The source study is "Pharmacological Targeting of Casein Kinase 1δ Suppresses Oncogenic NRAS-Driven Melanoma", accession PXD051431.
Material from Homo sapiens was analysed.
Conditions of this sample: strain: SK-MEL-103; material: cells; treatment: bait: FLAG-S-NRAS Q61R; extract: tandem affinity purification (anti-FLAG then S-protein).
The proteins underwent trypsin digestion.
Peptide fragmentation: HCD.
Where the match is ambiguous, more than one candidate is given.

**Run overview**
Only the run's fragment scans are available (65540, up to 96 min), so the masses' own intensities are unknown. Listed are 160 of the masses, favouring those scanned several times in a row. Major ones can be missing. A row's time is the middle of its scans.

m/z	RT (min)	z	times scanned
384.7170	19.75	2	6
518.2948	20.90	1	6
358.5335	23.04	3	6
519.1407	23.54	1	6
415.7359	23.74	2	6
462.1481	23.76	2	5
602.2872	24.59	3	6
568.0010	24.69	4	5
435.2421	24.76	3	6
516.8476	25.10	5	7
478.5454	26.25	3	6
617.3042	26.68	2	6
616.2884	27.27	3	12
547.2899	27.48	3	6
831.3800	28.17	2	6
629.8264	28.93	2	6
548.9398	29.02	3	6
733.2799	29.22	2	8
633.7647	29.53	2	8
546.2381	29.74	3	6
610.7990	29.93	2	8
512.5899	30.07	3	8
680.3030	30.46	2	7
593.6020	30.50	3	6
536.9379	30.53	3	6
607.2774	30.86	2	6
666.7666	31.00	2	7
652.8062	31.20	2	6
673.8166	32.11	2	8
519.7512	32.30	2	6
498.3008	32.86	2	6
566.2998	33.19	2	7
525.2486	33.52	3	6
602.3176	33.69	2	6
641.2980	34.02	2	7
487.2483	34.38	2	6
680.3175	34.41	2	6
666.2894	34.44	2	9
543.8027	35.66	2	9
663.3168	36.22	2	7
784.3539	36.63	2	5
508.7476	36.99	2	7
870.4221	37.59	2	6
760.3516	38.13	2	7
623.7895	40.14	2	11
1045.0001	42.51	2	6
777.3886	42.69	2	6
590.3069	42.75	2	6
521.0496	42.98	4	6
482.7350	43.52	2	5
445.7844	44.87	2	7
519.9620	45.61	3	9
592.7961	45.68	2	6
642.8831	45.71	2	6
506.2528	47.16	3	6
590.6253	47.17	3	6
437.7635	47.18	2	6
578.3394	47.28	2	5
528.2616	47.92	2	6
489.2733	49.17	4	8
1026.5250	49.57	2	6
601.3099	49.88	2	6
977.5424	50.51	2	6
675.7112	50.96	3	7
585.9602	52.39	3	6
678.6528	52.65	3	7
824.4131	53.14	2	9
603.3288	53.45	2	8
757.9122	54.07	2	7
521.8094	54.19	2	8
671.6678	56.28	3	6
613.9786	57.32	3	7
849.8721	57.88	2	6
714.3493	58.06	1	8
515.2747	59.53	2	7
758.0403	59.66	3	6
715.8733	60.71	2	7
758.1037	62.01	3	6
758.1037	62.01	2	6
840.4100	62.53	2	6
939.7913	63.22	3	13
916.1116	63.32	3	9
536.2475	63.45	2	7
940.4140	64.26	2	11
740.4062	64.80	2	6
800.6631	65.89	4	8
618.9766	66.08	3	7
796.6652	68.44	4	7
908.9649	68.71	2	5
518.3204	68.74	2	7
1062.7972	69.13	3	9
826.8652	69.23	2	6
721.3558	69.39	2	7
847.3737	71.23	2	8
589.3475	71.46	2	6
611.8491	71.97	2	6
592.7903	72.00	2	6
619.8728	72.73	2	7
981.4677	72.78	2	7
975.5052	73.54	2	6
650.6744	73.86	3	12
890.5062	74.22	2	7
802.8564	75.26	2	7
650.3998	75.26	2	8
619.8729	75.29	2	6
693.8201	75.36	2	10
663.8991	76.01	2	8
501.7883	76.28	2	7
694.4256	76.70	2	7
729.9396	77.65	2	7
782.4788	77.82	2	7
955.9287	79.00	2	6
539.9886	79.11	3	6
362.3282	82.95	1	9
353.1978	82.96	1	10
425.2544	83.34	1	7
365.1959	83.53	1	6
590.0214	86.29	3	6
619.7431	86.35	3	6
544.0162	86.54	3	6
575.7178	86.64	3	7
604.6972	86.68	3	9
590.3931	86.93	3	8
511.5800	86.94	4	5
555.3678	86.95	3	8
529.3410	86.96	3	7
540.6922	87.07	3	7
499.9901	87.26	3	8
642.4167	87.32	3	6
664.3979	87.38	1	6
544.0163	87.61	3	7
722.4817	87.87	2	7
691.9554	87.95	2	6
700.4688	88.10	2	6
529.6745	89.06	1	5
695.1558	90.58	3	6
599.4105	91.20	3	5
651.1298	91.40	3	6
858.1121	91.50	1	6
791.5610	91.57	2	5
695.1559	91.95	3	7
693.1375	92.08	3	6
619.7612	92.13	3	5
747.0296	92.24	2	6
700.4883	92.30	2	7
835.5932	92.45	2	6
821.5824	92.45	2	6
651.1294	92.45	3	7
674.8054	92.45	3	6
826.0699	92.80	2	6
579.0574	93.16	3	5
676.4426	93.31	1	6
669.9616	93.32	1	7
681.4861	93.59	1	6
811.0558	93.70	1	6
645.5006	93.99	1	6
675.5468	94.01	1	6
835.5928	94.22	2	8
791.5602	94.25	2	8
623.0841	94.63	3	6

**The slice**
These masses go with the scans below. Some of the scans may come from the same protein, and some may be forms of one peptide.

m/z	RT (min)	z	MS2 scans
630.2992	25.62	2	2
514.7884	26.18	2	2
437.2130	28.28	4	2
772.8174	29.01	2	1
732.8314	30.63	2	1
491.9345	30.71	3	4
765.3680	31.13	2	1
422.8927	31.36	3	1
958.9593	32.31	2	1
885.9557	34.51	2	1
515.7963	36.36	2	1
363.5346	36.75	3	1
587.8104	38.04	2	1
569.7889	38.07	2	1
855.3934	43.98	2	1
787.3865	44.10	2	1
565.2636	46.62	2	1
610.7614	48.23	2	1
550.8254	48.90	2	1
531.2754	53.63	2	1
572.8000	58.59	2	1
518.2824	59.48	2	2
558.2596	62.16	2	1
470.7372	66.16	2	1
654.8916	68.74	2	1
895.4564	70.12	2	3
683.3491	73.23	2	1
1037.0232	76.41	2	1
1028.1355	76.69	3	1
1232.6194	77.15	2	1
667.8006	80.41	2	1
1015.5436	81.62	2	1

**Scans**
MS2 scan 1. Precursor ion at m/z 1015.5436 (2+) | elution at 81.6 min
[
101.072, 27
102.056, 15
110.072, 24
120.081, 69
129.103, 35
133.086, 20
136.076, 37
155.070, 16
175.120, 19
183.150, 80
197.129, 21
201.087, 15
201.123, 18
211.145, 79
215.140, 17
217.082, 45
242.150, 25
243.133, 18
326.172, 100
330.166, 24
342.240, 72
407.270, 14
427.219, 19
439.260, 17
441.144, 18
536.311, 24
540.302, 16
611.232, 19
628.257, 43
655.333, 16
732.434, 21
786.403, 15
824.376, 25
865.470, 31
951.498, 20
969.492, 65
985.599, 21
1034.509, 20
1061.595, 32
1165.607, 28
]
Ranking:
1) SELPLDPLPVPTEEGNPLL 0.90
Source protein: Neutral amino acid transporter B(0) (SLC1A5, Q15758)
Peak identities: y3 at 342.240; y9 at 969.492; y11 at 1165.607; b2 at 217.082; b3 at 330.166; b4 at 427.219; b5 at 540.302; b6 at 655.333; b8 at 865.470; b10 at 1061.595; y4-17 at 439.260; int. PLD at 326.172; int. PLDPL at 536.311; int. PTEEGN at 628.257; imm. E at 102.056

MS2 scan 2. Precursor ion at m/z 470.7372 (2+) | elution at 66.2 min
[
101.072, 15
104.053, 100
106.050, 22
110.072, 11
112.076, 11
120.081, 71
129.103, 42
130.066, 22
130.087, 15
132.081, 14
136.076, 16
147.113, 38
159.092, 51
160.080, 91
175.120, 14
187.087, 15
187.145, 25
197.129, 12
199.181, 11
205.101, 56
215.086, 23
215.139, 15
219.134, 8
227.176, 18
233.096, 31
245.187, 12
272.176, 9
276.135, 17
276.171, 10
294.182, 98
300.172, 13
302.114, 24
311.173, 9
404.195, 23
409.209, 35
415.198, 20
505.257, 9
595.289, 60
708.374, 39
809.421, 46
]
Ranking:
1) MTIWDFK 0.99
Source protein: Actin-related protein 2/3 complex subunit 1A (ARPC1A, Q92747)
Peak identities: y1 at 147.113; y2 at 294.182; y3 at 409.209; y4 at 595.289; y5 at 708.374; y6 at 809.421; b2 at 233.096; y1-18 at 129.103; y1-17 at 130.087; y2-18 at 276.171; b2-18 at 215.086; a2 at 205.101; int. TI-28 at 187.145; int. TI-18 at 197.129; int. TI at 215.139; int. IW-28 at 272.176; int. IW at 300.172; int. WD at 302.114; int. IWD at 415.198; imm. M at 104.053; imm. F at 120.081; imm. W at 159.092

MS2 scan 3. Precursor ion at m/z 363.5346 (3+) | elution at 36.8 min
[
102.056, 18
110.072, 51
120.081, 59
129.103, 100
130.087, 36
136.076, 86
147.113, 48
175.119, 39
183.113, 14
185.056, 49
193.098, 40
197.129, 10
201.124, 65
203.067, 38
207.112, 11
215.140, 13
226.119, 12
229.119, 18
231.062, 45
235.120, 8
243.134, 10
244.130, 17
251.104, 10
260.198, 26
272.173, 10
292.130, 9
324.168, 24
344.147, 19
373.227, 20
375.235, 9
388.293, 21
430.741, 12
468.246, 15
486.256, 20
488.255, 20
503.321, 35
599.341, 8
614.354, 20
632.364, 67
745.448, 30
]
Ranking:
1) IDDLEDKLK 0.99
Source protein: Isoform 2 of Tropomyosin alpha-3 chain (TPM3, P06753-2)
Peak identities: y1 at 147.113; y2 at 260.198; y3 at 388.293; y4 at 503.321; y5 at 632.364; y6 at 745.448; y6(2+) at 373.227; y7(2+) at 430.741; y8(2+) at 488.255; b2 at 229.119; b3 at 344.147; y1-18 at 129.103; y1-17 at 130.087; y5-18 at 614.354; a2 at 201.124; int. LEDK at 486.256; imm. E at 102.056

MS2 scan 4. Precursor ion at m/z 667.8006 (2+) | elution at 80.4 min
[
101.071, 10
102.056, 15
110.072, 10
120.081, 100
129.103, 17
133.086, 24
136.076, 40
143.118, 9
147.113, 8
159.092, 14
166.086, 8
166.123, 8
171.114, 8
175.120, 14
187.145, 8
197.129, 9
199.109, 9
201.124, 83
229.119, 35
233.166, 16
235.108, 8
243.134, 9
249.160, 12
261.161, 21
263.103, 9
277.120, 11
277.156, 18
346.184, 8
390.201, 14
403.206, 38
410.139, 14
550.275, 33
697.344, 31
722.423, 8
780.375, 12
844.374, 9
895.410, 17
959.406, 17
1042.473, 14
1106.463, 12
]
Ranking:
1) DIFDM[+15.9949]FFGGGGR 0.99
Source protein: DnaJ homolog subfamily A member 1 (DNAJA1, P31689) (or a close relative)
Peak identities: y1 at 175.120; y4 at 346.184; y5 at 403.206; y6 at 550.275; y7 at 697.344; y8 at 844.374; y9 at 959.406; b2 at 229.119; y8-64 at 780.375; y9-64 at 895.410; y10-64 at 1042.473; a2 at 201.124; int. IF-28 at 233.166; int. FD-28 at 235.108; int. IF at 261.161; int. FD at 263.103; int. FDM[+15.9949] at 410.139; imm. F at 120.081

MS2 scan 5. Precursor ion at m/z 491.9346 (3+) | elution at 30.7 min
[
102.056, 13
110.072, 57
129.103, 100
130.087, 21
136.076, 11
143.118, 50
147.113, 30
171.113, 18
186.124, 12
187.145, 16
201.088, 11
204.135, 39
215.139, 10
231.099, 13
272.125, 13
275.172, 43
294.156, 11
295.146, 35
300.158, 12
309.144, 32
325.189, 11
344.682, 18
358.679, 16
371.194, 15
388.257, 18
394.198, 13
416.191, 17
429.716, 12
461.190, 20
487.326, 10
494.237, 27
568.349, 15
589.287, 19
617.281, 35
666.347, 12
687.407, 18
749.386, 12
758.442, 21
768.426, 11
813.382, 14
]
Ranking:
1) LSGSLDEEVGRRR 0.60
Source protein: Envoplakin (EVPL, Q92817), if the peptide is right
Peak identities: y3 at 487.326; imm. E at 102.056

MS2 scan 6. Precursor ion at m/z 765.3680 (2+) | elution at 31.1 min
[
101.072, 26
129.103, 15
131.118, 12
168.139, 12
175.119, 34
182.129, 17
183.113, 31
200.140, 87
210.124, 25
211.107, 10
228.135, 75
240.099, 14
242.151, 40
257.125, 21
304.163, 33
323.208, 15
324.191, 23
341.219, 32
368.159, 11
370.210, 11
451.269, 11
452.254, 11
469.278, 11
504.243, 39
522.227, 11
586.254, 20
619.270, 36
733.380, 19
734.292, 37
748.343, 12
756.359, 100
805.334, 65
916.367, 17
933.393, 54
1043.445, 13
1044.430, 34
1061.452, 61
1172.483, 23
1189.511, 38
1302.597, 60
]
Ranking:
1) QVLQQQADDAEER 0.99
Source protein: Isoform 2 of Tropomyosin alpha-3 chain (TPM3, P06753-2) (or a close relative)
Peak identities: y1 at 175.119; y2 at 304.163; y4 at 504.243; y5 at 619.270; y6 at 734.292; y7 at 805.334; y8 at 933.393; y9 at 1061.452; y10 at 1189.511; y11 at 1302.597; b2 at 228.135; b3 at 341.219; b4 at 469.278; y8-17 at 916.367; y9-18 at 1043.445; y9-17 at 1044.430; y9-18(2+) at 522.227; y10-17 at 1172.483; y10-18(2+) at 586.254; b2-18 at 210.124; b2-17 at 211.107; b3-18 at 323.208; b3-17 at 324.191; b4-18 at 451.269; b4-17 at 452.254; a1 at 101.072; a2 at 200.140; prec-18(2+) at 756.359; int. LQ at 242.151; int. QQ at 257.125; int. LQQ at 370.210

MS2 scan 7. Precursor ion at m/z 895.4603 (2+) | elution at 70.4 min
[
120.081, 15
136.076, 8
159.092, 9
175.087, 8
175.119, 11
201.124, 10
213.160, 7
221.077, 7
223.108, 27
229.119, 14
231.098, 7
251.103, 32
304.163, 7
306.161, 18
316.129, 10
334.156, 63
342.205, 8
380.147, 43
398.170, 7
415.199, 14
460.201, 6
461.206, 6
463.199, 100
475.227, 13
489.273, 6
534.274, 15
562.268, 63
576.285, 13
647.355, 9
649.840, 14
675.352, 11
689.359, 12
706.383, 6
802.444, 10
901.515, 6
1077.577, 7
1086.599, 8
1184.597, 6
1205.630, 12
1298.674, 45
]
Ranking:
1) VEGDALGAGLLQNYVDR 0.55
2) EVLTEDKC[+57.0215]LQRQNR as its M+1 isotope 0.05
The evidence is split between these peptides.
Source protein: Neutral amino acid transporter B(0) (SLC1A5, Q15758), if the peptide is right
Peak identities, taking the likeliest candidate: y1 at 175.119; y9 at 1077.577; y11 at 1205.630; b2 at 229.119; y4-18 at 534.274; a2 at 201.124; imm. Y at 136.076

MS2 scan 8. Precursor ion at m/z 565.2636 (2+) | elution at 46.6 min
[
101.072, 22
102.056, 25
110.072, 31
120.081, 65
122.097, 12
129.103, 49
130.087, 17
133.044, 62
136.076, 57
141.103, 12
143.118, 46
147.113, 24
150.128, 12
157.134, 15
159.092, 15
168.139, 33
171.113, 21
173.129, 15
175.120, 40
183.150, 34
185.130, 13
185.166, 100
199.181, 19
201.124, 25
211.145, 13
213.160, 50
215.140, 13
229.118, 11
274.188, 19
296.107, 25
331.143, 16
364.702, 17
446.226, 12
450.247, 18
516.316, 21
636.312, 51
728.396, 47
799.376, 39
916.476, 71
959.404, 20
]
Ranking:
1) GLC[+57.0215]YGEFGAR 0.99
Source protein: High affinity cationic amino acid transporter 1 (SLC7A1, P30825)
Peak identities: y1 at 175.120; y4 at 450.247; y6 at 636.312; y7 at 799.376; y8 at 959.404; b2 at 171.113; b3 at 331.143; a2 at 143.118; imm. E at 102.056; imm. F at 120.081; imm. C(cam) at 133.044; imm. Y at 136.076

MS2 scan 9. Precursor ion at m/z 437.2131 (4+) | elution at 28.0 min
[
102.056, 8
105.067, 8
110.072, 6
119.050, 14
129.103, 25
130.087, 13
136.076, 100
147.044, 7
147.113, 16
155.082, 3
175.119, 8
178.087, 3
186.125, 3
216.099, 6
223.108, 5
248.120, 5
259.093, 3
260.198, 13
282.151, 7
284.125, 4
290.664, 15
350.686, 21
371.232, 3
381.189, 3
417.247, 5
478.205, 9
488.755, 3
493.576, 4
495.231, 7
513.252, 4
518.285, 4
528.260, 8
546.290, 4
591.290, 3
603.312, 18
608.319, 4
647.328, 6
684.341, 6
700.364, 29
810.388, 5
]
Ranking:
1) YSQKEDK[+57.0215]YEEEIK 0.20
2) YSQK[+57.0215]EDKYEEEIK 0.20
3) YSQKE[+57.0215]DKYEEEIK 0.15
4) [+57.0215]-YSQKEDKYEEEIK 0.15
Positional isomers that this scan does not fully resolve.
Source protein: Isoform 2 of Tropomyosin alpha-3 chain (TPM3, P06753-2) (or a close relative), if the peptide is right
Peak identities, taking the likeliest candidate: y1 at 147.113; y2 at 260.198; y4 at 518.285; y5 at 647.328; y6 at 810.388; y10(2+) at 684.341; y12(3+) at 528.260; y1-18 at 129.103; y1-17 at 130.087; y3-18 at 371.232; a2 at 223.108; int. SQ at 216.099; int. EE at 259.093; imm. E at 102.056; imm. Y at 136.076

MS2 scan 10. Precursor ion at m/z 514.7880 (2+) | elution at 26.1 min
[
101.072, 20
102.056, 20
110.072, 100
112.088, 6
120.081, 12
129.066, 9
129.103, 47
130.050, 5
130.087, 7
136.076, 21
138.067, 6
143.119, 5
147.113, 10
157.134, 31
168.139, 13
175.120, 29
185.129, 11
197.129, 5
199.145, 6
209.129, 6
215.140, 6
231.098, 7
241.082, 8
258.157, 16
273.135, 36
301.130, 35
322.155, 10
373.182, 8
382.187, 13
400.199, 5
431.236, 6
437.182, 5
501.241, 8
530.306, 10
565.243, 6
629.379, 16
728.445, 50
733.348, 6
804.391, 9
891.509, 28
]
Ranking:
1) HYVVVGAQR 0.99
Source protein: Transferrin receptor protein 1 (TFRC, P02786)
Peak identities: y1 at 175.120; y4 at 431.236; y5 at 530.306; y6 at 629.379; y7 at 728.445; y8 at 891.509; b2 at 301.130; b3 at 400.199; b3-18 at 382.187; a2 at 273.135; int. GA at 129.066; int. VV at 199.145; imm. Q at 101.072; imm. H at 110.072; imm. R-17 at 112.088; imm. Y at 136.076

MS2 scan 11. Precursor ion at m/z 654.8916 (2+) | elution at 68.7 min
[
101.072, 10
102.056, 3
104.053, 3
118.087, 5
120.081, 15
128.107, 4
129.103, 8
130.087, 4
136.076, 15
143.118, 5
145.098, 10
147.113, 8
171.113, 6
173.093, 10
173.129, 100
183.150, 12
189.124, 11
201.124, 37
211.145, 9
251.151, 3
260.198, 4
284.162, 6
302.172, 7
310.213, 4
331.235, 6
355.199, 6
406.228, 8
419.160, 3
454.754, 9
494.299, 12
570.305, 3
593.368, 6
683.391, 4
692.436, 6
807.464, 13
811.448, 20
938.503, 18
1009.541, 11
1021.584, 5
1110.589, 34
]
Ranking:
1) LHVGYLQPLVAV 0.99
Source protein: Sodium/potassium-transporting ATPase subunit beta-3 (ATP1B3, P54709)
Peak identities: y1 at 118.087; y2 at 189.124; b2 at 251.151; b5 at 570.305; b6 at 683.391; b7 at 811.448; b7(2+) at 406.228; b8(2+) at 454.754; b9 at 1021.584; y2-18 at 171.113; imm. Q at 101.072; imm. Y at 136.076

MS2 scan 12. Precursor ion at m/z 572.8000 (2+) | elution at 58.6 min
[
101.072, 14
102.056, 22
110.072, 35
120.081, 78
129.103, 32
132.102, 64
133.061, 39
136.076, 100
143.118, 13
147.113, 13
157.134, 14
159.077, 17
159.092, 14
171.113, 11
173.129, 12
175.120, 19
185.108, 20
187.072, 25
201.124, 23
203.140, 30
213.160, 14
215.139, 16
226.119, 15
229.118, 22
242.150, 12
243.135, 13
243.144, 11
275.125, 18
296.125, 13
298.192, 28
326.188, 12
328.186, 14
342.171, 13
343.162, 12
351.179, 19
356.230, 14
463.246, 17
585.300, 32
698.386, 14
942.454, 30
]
Ranking:
1) NKLNDLEDAL 0.99
Source protein: Keratin, type II cytoskeletal 1 (KRT1, P04264) (or a close relative), a common contaminant
Peak identities: y1 at 132.102; y2 at 203.140; b2 at 243.144; b3 at 356.230; b5 at 585.300; b6 at 698.386; b8 at 942.454; b2-17 at 226.119; int. LND at 343.162; imm. E at 102.056

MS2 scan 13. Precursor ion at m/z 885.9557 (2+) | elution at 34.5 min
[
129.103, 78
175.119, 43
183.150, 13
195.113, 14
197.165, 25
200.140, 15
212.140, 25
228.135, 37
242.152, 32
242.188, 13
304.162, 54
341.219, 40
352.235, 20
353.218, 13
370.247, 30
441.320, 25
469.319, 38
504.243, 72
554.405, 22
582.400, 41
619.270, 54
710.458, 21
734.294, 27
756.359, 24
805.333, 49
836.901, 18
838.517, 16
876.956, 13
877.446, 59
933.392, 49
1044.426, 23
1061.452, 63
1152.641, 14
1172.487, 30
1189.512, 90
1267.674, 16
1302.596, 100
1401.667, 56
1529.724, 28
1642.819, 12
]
Against scan 6, this peptide measures about 241.18 Da heavier. The peaks in common include that scan's y4, y5, y6, y7, y8, y9, y10 and y11. Moved by the same mass: that scan's b2 to 469.319 (b4 here), b3 to 582.400 (b5 here), b4 to 710.458 (b6 here).
Ranking:
1) KIQVLQQQADDAEER 0.99
Source protein: Isoform 2 of Tropomyosin alpha-3 chain (TPM3, P06753-2) (or a close relative)
Peak identities: y1 at 175.119; y2 at 304.162; y4 at 504.243; y5 at 619.270; y6 at 734.294; y7 at 805.333; y8 at 933.392; y9 at 1061.452; y10 at 1189.512; y11 at 1302.596; y12 at 1401.667; y13 at 1529.724; y14 at 1642.819; b2 at 242.188; b3 at 370.247; b4 at 469.319; b5 at 582.400; b6 at 710.458; b7 at 838.517; b10 at 1152.641; b11 at 1267.674; y9-17 at 1044.426; y10-17 at 1172.487; y13-18(2+) at 756.359; b3-18 at 352.235; b3-17 at 353.218; a4 at 441.320; a5 at 554.405; prec-18(2+) at 876.956; prec-17(2+) at 877.446; int. QV-28 at 200.140; int. QV at 228.135; int. IQ at 242.152; int. IQV at 341.219

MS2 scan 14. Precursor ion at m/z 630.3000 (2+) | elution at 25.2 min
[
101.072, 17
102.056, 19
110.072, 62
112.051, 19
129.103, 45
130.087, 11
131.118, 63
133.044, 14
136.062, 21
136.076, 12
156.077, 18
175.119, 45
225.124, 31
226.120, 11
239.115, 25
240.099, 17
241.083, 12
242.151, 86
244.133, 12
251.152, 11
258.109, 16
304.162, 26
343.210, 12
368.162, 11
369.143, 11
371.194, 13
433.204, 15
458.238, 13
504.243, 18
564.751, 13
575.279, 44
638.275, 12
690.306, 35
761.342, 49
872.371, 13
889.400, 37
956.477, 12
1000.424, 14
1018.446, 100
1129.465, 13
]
Ranking:
1) LQEQADAAEER 0.99
Source protein: a variant or close relative of Isoform 2 of Tropomyosin alpha-3 chain (TPM3, P06753-2)
Peak identities: y1 at 175.119; y2 at 304.162; y3 at 433.204; y4 at 504.243; y5 at 575.279; y6 at 690.306; y7 at 761.342; y8 at 889.400; y9 at 1018.446; b2 at 242.151; b3 at 371.194; y8-17 at 872.371; y10-18(2+) at 564.751; b2-17 at 225.124; int. QE-18 at 240.099; int. QE at 258.109; imm. Q at 101.072; imm. E at 102.056

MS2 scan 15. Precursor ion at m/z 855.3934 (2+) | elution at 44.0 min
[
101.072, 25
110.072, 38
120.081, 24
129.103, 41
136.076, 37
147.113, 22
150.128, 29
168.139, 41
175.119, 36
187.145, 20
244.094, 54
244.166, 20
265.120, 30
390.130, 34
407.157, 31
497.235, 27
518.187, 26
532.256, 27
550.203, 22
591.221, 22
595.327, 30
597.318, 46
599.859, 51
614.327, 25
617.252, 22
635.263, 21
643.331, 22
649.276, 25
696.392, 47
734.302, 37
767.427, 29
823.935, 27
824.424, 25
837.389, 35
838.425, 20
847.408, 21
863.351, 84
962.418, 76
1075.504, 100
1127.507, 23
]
Ranking:
1) EYDQVLVESDNENR 0.90
Source protein: Guanine nucleotide-binding protein G(q) subunit alpha (GNAQ, P50148) (or a close relative)
Peak identities: y1 at 175.119; y4 at 532.256; y6 at 734.302; y7 at 863.351; y8 at 962.418; y9 at 1075.504; b5 at 635.263; b7 at 847.408; b3-18 at 390.130; b4-18 at 518.187; b5-18 at 617.252; a2 at 265.120; int. DQ at 244.094; int. YDQ at 407.157; imm. Q at 101.072; imm. Y at 136.076

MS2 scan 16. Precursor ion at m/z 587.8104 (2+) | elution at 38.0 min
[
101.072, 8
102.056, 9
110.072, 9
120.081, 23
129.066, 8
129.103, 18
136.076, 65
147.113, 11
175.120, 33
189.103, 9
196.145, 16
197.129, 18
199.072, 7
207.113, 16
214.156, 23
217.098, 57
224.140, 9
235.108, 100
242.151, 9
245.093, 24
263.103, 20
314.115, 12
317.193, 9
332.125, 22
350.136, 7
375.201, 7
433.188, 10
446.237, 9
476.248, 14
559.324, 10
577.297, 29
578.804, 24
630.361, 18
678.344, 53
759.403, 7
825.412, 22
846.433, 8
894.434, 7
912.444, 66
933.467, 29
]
Ranking:
1) QLSSEALEAAR 0.99
Source protein: Large ribosomal subunit protein uL16 (RPL10, P27635) (or a close relative)
Peak identities: y1 at 175.120; y3 at 317.193; y4 at 446.237; y5 at 559.324; y6 at 630.361; y7 at 759.403; y8 at 846.433; y9 at 933.467; b2 at 242.151; b2-18 at 224.140; a1 at 101.072; a2 at 214.156; prec-18(2+) at 578.804; imm. E at 102.056

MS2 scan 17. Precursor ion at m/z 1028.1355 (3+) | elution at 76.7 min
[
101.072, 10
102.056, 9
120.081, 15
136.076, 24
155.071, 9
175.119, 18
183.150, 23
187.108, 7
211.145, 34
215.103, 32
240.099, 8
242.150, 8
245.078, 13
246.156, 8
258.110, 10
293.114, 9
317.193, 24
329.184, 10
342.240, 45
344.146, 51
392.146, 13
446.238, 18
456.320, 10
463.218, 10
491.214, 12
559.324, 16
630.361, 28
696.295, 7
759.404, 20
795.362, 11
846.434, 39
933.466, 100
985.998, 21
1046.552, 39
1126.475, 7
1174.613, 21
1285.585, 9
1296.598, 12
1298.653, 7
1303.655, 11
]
Against scan 16, the neutral mass is about 1907.78 Da heavier. Recurring here: scan 16's y1, y3, y4, y5, y6, y7, y8 and y9.
Ranking:
1) VDEFPLC[+57.0215]GHMVSDEYEQLSSEALEAAR 0.99
Source protein: Large ribosomal subunit protein uL16 (RPL10, P27635)
Peak identities: y1 at 175.119; y2 at 246.156; y3 at 317.193; y4 at 446.238; y5 at 559.324; y6 at 630.361; y7 at 759.404; y8 at 846.434; y9 at 933.466; y10 at 1046.552; y11 at 1174.613; y12 at 1303.655; y23(2+) at 1296.598; b2 at 215.103; b3 at 344.146; b4 at 491.214; b11 at 1285.585; a2 at 187.108; a4 at 463.218; int. PL-28 at 183.150; int. PL at 211.145; int. EQ-18 at 240.099; int. QL at 242.150; int. DE at 245.078; int. EQ at 258.110; int. EY at 293.114; int. QLS at 329.184; int. DEF at 392.146; int. PLC[+57.0215]GHM at 696.295; imm. Q at 101.072; imm. E at 102.056; imm. F at 120.081; imm. Y at 136.076

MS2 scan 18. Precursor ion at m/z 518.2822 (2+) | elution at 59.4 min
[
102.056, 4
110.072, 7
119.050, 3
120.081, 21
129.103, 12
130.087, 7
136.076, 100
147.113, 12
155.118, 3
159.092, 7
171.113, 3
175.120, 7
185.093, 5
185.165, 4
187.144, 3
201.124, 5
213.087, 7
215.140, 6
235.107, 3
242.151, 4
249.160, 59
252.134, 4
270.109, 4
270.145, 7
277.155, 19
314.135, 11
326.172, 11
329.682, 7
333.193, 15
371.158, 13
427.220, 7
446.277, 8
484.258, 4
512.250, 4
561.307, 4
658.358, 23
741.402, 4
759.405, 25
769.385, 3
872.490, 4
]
Ranking:
1) YLTPDLWK 0.99
Source protein: Small ribosomal subunit protein uS5 (RPS2, P15880)
Peak identities: y1 at 147.113; y2 at 333.193; y3 at 446.277; y4 at 561.307; y5 at 658.358; y5(2+) at 329.682; y6 at 759.405; y7 at 872.490; b2 at 277.155; y1-18 at 129.103; y1-17 at 130.087; a2 at 249.160; int. PD-28 at 185.093; int. LT-28 at 187.144; int. PD at 213.087; int. LT at 215.140; int. TPD at 314.135; int. PDL at 326.172; int. LTPD at 427.220; int. PDLW at 512.250; imm. Y at 136.076; imm. W at 159.092

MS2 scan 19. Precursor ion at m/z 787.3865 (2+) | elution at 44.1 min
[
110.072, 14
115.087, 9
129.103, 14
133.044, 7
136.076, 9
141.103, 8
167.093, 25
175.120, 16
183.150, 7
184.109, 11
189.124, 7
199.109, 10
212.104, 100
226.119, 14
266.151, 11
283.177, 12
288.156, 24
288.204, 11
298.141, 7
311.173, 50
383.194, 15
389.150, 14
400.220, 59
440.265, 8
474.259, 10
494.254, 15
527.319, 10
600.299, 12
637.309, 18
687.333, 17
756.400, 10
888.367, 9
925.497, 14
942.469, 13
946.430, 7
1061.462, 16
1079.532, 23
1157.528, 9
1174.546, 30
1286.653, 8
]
Ranking:
1) IDC[+57.0215]VSKNEDIPNVA 0.90
Source protein: Sodium/potassium-transporting ATPase subunit beta-3 (ATP1B3, P54709)
Peak identities: y2 at 189.124; y4 at 400.220; b3 at 389.150; b8 at 946.430; b9 at 1061.462; b10 at 1174.546; y4-17 at 383.194; b10-17 at 1157.528; int. PNV at 311.173; imm. C(cam) at 133.044

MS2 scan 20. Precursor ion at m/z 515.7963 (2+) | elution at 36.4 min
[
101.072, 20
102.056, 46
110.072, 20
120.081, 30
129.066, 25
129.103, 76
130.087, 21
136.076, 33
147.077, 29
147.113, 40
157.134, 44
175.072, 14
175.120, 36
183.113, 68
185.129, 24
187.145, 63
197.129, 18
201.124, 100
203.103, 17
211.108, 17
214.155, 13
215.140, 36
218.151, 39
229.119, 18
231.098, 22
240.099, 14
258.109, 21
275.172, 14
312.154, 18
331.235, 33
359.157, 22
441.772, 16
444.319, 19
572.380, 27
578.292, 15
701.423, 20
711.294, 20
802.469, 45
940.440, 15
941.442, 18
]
Ranking:
1) EVTEQILAK 0.99
Source protein: Vesicle-associated membrane protein 7 (VAMP7, P51809)
Peak identities: y1 at 147.113; y2 at 218.151; y3 at 331.235; y4 at 444.319; y5 at 572.380; y6 at 701.423; y7 at 802.469; b2 at 229.119; y1-18 at 129.103; y1-17 at 130.087; b2-18 at 211.108; b3-18 at 312.154; a1 at 102.056; a2 at 201.124; int. TEQ at 359.157; imm. Q at 101.072

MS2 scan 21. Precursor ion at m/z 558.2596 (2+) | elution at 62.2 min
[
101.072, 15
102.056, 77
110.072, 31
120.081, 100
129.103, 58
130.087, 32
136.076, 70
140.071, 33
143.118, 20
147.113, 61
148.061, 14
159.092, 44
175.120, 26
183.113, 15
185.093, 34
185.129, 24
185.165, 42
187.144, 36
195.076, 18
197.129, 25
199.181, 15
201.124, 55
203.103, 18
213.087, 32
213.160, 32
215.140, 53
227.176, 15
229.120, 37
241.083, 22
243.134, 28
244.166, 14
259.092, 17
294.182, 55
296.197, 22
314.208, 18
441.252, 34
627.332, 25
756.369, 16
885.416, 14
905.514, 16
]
Ranking:
1) ETEEWFFK 0.99
Source protein: Tyrosine-protein kinase Lyn (LYN, P07948) (or a close relative)
Peak identities: y1 at 147.113; y2 at 294.182; y3 at 441.252; y4 at 627.332; y5 at 756.369; y6 at 885.416; y1-18 at 129.103; y1-17 at 130.087; b2-18 at 213.087; a1 at 102.056; a2 at 203.103; imm. F at 120.081; imm. W at 159.092

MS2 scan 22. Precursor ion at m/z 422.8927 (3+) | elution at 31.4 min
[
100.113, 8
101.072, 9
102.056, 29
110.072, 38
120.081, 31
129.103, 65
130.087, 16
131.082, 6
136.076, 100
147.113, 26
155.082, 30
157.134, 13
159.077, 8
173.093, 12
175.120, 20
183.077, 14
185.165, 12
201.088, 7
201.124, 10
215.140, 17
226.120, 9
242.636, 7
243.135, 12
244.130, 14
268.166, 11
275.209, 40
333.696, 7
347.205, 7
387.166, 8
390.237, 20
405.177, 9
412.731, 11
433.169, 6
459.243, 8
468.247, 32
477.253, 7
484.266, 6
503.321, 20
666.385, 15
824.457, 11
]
Ranking:
1) EAIEGTYIDKK 0.99
Source protein: Small ribosomal subunit protein uS17 (RPS11, P62280)
Peak identities: y1 at 147.113; y2 at 275.209; y3 at 390.237; y4 at 503.321; y5 at 666.385; y5(2+) at 333.696; y7 at 824.457; y7(2+) at 412.731; y8(2+) at 477.253; b2 at 201.088; y1-18 at 129.103; y1-17 at 130.087; y8-18(2+) at 468.247; b2-18 at 183.077; a1 at 102.056; a2 at 173.093; int. GT-28 at 131.082; int. GT at 159.077; int. IE-28 at 215.140; int. IE at 243.135; int. DK at 244.130; imm. Y at 136.076

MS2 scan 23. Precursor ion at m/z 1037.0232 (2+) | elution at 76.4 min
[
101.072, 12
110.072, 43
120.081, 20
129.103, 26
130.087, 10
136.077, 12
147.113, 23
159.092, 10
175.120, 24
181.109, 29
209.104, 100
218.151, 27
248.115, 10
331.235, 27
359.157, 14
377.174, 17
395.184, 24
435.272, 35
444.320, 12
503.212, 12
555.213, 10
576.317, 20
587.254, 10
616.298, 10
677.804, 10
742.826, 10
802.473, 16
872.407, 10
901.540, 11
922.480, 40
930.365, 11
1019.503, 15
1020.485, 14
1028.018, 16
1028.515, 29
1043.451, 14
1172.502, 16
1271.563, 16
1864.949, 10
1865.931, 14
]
Relative to scan 20, this peptide measures about 1042.45 Da heavier. Recurring here: that scan's y1, y2, y3, y4 and y7. Shifted by that mass: scan 20's b2 to 1271.563 (b11 here).
Ranking:
1) HAWC[+57.0215]GGNFLEVTEQILAK 0.99
Source protein: Vesicle-associated membrane protein 7 (VAMP7, P51809)
Peak identities: y1 at 147.113; y2 at 218.151; y3 at 331.235; y4 at 444.320; y7 at 802.473; y8 at 901.540; y16 at 1864.949; b2 at 209.104; b3 at 395.184; b4 at 555.213; b8 at 930.365; b9 at 1043.451; b10 at 1172.502; b11 at 1271.563; y1-18 at 129.103; y1-17 at 130.087; b3-18 at 377.174; b12-18(2+) at 677.804; b13-17(2+) at 742.826; a2 at 181.109; prec-18(2+) at 1028.018; prec-17(2+) at 1028.515; int. TEQ at 359.157; imm. Q at 101.072; imm. H at 110.072; imm. F at 120.081; imm. W at 159.092

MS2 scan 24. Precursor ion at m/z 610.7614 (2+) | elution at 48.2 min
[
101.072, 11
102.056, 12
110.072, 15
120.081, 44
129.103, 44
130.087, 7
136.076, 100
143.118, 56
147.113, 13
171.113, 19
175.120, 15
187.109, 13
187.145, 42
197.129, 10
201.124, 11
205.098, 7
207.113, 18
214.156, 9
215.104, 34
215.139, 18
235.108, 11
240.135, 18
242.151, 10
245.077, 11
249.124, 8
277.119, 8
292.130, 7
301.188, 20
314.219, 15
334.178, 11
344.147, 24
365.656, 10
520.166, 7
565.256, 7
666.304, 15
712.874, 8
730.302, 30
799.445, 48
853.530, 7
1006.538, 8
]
Relative to scan 17, this peptide measures about 1861.88 Da lighter. Recurring here: scan 17's b2 and b3. Shifted by that mass, divided by the ion's charge: that scan's y23(2+) to 365.656 (y6(2+) here).
Ranking:
1) VDEFPLC[+57.0215]GHM[+15.9949] 0.55
Source protein: Large ribosomal subunit protein uL16 (RPL10, P27635), if the peptide is right
Peak identities: y4 at 520.166; y6 at 730.302; y6(2+) at 365.656; b2 at 215.104; b3 at 344.147; y6-64 at 666.304; a2 at 187.109; int. PLC[+57.0215]GH at 565.256; imm. E at 102.056; imm. H at 110.072; imm. F at 120.081

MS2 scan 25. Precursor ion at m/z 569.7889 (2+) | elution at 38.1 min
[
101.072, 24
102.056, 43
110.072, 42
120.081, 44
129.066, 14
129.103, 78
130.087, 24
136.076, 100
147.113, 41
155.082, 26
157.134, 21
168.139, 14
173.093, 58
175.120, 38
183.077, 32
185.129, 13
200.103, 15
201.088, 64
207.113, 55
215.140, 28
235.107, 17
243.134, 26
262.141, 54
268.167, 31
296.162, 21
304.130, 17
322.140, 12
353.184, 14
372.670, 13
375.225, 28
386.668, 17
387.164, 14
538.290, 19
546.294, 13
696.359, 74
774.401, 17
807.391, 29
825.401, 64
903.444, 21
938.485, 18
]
Relative to scan 22, this peptide measures about 128.09 Da lighter. Recurring here: that scan's b2 and y1. Shifted by that mass: that scan's y3 to 262.141 (y2 here), y4 to 375.225 (y3 here), y5 to 538.290 (y4 here), y7 to 696.359 (y6 here).
Ranking:
1) EAIEGTYIDK 0.99
Source protein: Small ribosomal subunit protein uS17 (RPS11, P62280)
Peak identities: y1 at 147.113; y2 at 262.141; y3 at 375.225; y4 at 538.290; y6 at 696.359; y7 at 825.401; y8 at 938.485; b2 at 201.088; y1-18 at 129.103; y1-17 at 130.087; y7-18 at 807.391; b2-18 at 183.077; b3-18 at 296.162; a1 at 102.056; a2 at 173.093; int. AI-28 at 157.134; int. AI at 185.129; int. IE-28 at 215.140; int. IE at 243.134; int. GTY-18 at 304.130; int. GTY at 322.140; imm. Y at 136.076

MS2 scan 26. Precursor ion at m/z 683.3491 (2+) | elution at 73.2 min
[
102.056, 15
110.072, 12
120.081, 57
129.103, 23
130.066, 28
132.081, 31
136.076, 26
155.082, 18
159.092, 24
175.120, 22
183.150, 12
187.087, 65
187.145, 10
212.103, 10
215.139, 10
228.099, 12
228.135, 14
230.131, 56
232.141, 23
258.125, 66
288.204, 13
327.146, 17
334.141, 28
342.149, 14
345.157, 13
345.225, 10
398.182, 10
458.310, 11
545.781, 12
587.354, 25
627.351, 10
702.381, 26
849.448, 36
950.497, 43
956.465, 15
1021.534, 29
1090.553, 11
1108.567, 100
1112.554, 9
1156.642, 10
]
Ranking:
1) AWSATFDELIGR 0.99
Source protein: High affinity cationic amino acid transporter 1 (SLC7A1, P30825)
Peak identities: y1 at 175.120; y2 at 232.141; y3 at 345.225; y4 at 458.310; y5 at 587.354; y6 at 702.381; y7 at 849.448; y8 at 950.497; y9 at 1021.534; y10 at 1108.567; b2 at 258.125; b3 at 345.157; y10-18 at 1090.553; y10-18(2+) at 545.781; b3-18 at 327.146; b4-18 at 398.182; a2 at 230.131; imm. E at 102.056; imm. F at 120.081; imm. W at 159.092

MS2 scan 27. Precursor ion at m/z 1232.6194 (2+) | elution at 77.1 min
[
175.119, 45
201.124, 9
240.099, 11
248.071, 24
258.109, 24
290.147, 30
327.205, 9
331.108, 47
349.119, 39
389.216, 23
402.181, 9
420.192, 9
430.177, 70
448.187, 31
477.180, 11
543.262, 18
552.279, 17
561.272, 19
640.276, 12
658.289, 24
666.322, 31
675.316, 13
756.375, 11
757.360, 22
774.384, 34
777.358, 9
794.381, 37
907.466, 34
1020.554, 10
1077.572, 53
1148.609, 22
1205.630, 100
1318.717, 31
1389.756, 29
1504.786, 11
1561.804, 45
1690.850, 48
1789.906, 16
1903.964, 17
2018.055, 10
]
Ranking:
1) SC[+57.0215]TVLNVEGDALGAGLLQNYVDR 0.99
Source protein: Neutral amino acid transporter B(0) (SLC1A5, Q15758)
Peak identities: y1 at 175.119; y2 at 290.147; y3 at 389.216; y4 at 552.279; y5 at 666.322; y6 at 794.381; y7 at 907.466; y8 at 1020.554; y9 at 1077.572; y10 at 1148.609; y11 at 1205.630; y12 at 1318.717; y13 at 1389.756; y14 at 1504.786; y15 at 1561.804; y16 at 1690.850; y17 at 1789.906; y18 at 1903.964; b2 at 248.071; b3 at 349.119; b4 at 448.187; b5 at 561.272; b6 at 675.316; b7 at 774.384; y6-17 at 777.358; b3-18 at 331.108; b4-18 at 430.177; b5-18 at 543.262; b6-17 at 658.289; b7-18 at 756.375; b7-17 at 757.360; a4 at 420.192; int. TV at 201.124; int. VLN at 327.205

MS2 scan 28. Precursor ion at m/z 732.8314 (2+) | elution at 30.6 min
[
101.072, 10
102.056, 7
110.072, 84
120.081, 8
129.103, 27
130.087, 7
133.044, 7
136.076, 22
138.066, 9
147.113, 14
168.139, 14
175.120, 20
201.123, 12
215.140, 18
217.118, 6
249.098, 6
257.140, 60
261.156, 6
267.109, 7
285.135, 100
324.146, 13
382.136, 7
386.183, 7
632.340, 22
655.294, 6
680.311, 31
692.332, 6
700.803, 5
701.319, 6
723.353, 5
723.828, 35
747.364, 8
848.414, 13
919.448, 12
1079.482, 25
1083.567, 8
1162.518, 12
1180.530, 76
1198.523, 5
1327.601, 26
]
Ranking:
1) HFTC[+57.0215]ATDTENIR 0.99
Source protein: Guanine nucleotide-binding protein G(q) subunit alpha (GNAQ, P50148) (or a close relative)
Peak identities: y1 at 175.120; y5 at 632.340; y6 at 747.364; y7 at 848.414; y8 at 919.448; y9 at 1079.482; y10 at 1180.530; y11 at 1327.601; b2 at 285.135; b3 at 386.183; y10-18 at 1162.518; y11-18(2+) at 655.294; a2 at 257.140; prec-18(2+) at 723.828; imm. E at 102.056; imm. H at 110.072; imm. F at 120.081; imm. C(cam) at 133.044

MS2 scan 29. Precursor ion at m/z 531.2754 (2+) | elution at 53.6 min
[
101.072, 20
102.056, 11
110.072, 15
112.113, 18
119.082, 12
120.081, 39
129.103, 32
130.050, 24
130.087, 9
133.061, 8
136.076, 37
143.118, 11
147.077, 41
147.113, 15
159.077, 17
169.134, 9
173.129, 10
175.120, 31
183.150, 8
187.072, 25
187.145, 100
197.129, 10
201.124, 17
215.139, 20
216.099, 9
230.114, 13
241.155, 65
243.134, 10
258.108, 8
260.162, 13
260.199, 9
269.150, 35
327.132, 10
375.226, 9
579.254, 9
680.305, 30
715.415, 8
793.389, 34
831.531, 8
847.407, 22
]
Ranking:
1) TIDDLEDKL 0.45
Source protein: Isoform 2 of Tropomyosin alpha-3 chain (TPM3, P06753-2), if the peptide is right
Peak identities: y2 at 260.199; y3 at 375.226; y7 at 847.407; b2 at 215.139; b2-18 at 197.129; a2 at 187.145; imm. E at 102.056

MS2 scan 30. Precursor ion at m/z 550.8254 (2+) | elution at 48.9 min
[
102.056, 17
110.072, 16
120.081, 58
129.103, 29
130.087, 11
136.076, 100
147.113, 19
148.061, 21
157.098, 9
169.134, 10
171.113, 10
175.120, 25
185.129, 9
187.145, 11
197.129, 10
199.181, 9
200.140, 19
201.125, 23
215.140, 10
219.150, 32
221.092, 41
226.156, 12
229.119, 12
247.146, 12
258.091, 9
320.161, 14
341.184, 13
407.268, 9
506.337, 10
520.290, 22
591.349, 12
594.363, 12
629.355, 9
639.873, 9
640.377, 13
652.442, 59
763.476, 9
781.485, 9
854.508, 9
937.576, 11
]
Ranking:
1) YGVEPPVLVK 0.99
Source protein: GAS2-like protein 3 (GAS2L3, Q86XJ1)
Peak identities: y1 at 147.113; y6 at 652.442; y7 at 781.485; y9 at 937.576; b2 at 221.092; b3 at 320.161; y1-18 at 129.103; y1-17 at 130.087; y7-18 at 763.476; int. PPVL at 407.268; int. PPVLV at 506.337; imm. E at 102.056; imm. Y at 136.076

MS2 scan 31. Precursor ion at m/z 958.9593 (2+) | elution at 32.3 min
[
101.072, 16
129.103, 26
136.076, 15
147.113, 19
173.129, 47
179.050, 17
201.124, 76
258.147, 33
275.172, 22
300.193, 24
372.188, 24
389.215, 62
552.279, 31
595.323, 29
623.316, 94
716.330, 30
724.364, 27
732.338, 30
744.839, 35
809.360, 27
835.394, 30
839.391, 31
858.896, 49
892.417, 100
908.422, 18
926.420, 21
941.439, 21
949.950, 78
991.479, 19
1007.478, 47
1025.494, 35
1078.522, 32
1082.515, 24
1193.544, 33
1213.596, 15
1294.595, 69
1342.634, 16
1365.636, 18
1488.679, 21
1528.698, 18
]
Ranking:
1) TSSAQ[+0.9840]VEGGVHSLHSYEK 0.55
Source protein: Inosine-5'-monophosphate dehydrogenase 2 (IMPDH2, P12268), if the peptide is right
Peak identities: y1 at 147.113; y11 at 1213.596; y12 at 1342.634; y17(2+) at 908.422; y1-18 at 129.103; y2-18 at 258.147; y9-17 at 1082.515; prec-18(2+) at 949.950; imm. Y at 136.076

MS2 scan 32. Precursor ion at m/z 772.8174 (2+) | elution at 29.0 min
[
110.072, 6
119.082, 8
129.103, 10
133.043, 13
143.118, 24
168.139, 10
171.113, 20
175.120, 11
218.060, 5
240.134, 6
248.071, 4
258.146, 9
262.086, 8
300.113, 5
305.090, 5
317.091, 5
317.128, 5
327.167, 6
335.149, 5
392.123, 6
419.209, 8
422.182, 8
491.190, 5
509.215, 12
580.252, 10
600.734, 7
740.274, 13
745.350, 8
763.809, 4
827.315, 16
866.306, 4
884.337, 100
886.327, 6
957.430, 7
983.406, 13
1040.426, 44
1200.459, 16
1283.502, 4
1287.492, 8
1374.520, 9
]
Ranking:
1) TC[+57.0215]NSEESGNFPM[+15.9949]R 0.90
Source protein: GAS2-like protein 3 (GAS2L3, Q86XJ1)
Peak identities: y1 at 175.120; y3 at 419.209; b2 at 262.086; prec-18(2+) at 763.809; imm. C(cam) at 133.043

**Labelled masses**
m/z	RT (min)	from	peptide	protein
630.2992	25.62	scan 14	LQEQADAAEER	a variant or close relative of TPM3
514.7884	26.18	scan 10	HYVVVGAQR	TFRC
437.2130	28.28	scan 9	YSQKEDK[+57.0215]YEEEIK (only a guess)	TPM3 (or a close relative), if the peptide is right
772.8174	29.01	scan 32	TC[+57.0215]NSEESGNFPM[+15.9949]R	GAS2L3
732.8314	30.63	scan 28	HFTC[+57.0215]ATDTENIR	GNAQ (or a close relative)
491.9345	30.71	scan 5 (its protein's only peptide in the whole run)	LSGSLDEEVGRRR (uncertain)	EVPL, if the peptide is right (rests on one peptide)
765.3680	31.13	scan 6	QVLQQQADDAEER	TPM3 (or a close relative)
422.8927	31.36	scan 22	EAIEGTYIDKK	RPS11
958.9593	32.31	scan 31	TSSAQ[+0.9840]VEGGVHSLHSYEK (uncertain)	IMPDH2, if the peptide is right
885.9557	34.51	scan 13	KIQVLQQQADDAEER	TPM3 (or a close relative)
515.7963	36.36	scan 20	EVTEQILAK	VAMP7
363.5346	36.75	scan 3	IDDLEDKLK	TPM3
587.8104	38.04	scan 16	QLSSEALEAAR	RPL10 (or a close relative)
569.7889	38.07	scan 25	EAIEGTYIDK	RPS11
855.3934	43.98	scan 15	EYDQVLVESDNENR	GNAQ (or a close relative)
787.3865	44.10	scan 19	IDC[+57.0215]VSKNEDIPNVA	ATP1B3
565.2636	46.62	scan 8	GLC[+57.0215]YGEFGAR	SLC7A1
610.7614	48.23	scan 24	VDEFPLC[+57.0215]GHM[+15.9949] (uncertain)	RPL10, if the peptide is right
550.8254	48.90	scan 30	YGVEPPVLVK	GAS2L3
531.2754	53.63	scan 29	TIDDLEDKL (only a guess)	TPM3, if the peptide is right
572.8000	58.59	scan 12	NKLNDLEDAL	KRT1 (or a close relative), a contaminant
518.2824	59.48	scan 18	YLTPDLWK	RPS2
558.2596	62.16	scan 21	ETEEWFFK	LYN (or a close relative)
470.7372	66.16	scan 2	MTIWDFK	ARPC1A
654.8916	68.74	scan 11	LHVGYLQPLVAV	ATP1B3
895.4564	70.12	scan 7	VEGDALGAGLLQNYVDR (uncertain)	SLC1A5, if the peptide is right
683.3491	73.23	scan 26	AWSATFDELIGR	SLC7A1
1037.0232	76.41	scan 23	HAWC[+57.0215]GGNFLEVTEQILAK	VAMP7
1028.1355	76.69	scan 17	VDEFPLC[+57.0215]GHMVSDEYEQLSSEALEAAR	RPL10
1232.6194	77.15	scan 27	SC[+57.0215]TVLNVEGDALGAGLLQNYVDR	SLC1A5
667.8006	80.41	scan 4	DIFDM[+15.9949]FFGGGGR	DNAJA1 (or a close relative)
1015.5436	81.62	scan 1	SELPLDPLPVPTEEGNPLL	SLC1A5

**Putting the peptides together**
- Scans 1 and 27: 2 peptides of Neutral amino acid transporter B(0) (SLC1A5, Q15758). These scans cover residues 466-488 and 503-521 of its 541 residues. Scan 7 may belong here too.
- Scans 3, 6, 13 and 14: 4 peptides of Isoform 2 of Tropomyosin alpha-3 chain (TPM3, P06753-2) or of its close relatives. Scans 9 and 29 may belong here too.
- Scans 8 and 26: 2 peptides of High affinity cationic amino acid transporter 1 (SLC7A1, P30825). These scans cover residues 81-90 and 131-142 of its 629 residues.
- Scans 11 and 19: 2 peptides of Sodium/potassium-transporting ATPase subunit beta-3 (ATP1B3, P54709). These scans cover residues 189-202 and 222-233 of its 279 residues.
- Scans 15 and 28: 2 peptides of Guanine nucleotide-binding protein G(q) subunit alpha (GNAQ, P50148). These scans cover residues 234-247 and 327-338 of its 359 residues. Each could also come from a close relative.
- Scans 16 and 17: 2 peptides of Large ribosomal subunit protein uL16 (RPL10, P27635). These scans cover residues 43-69 of its 214 residues. 1 of the peptides could also come from a close relative. Scan 24 may belong here too.
- Scans 20 and 23: 2 peptides of Vesicle-associated membrane protein 7 (VAMP7, P51809). These scans cover residues 18-35 of its 220 residues.
- Scans 22 and 25: 2 peptides of Small ribosomal subunit protein uS17 (RPS11, P62280). These scans cover residues 49-59 of its 158 residues.
- Scans 30 and 32: 2 peptides of GAS2-like protein 3 (GAS2L3, Q86XJ1). These scans cover residues 94-106 and 171-180 of its 694 residues.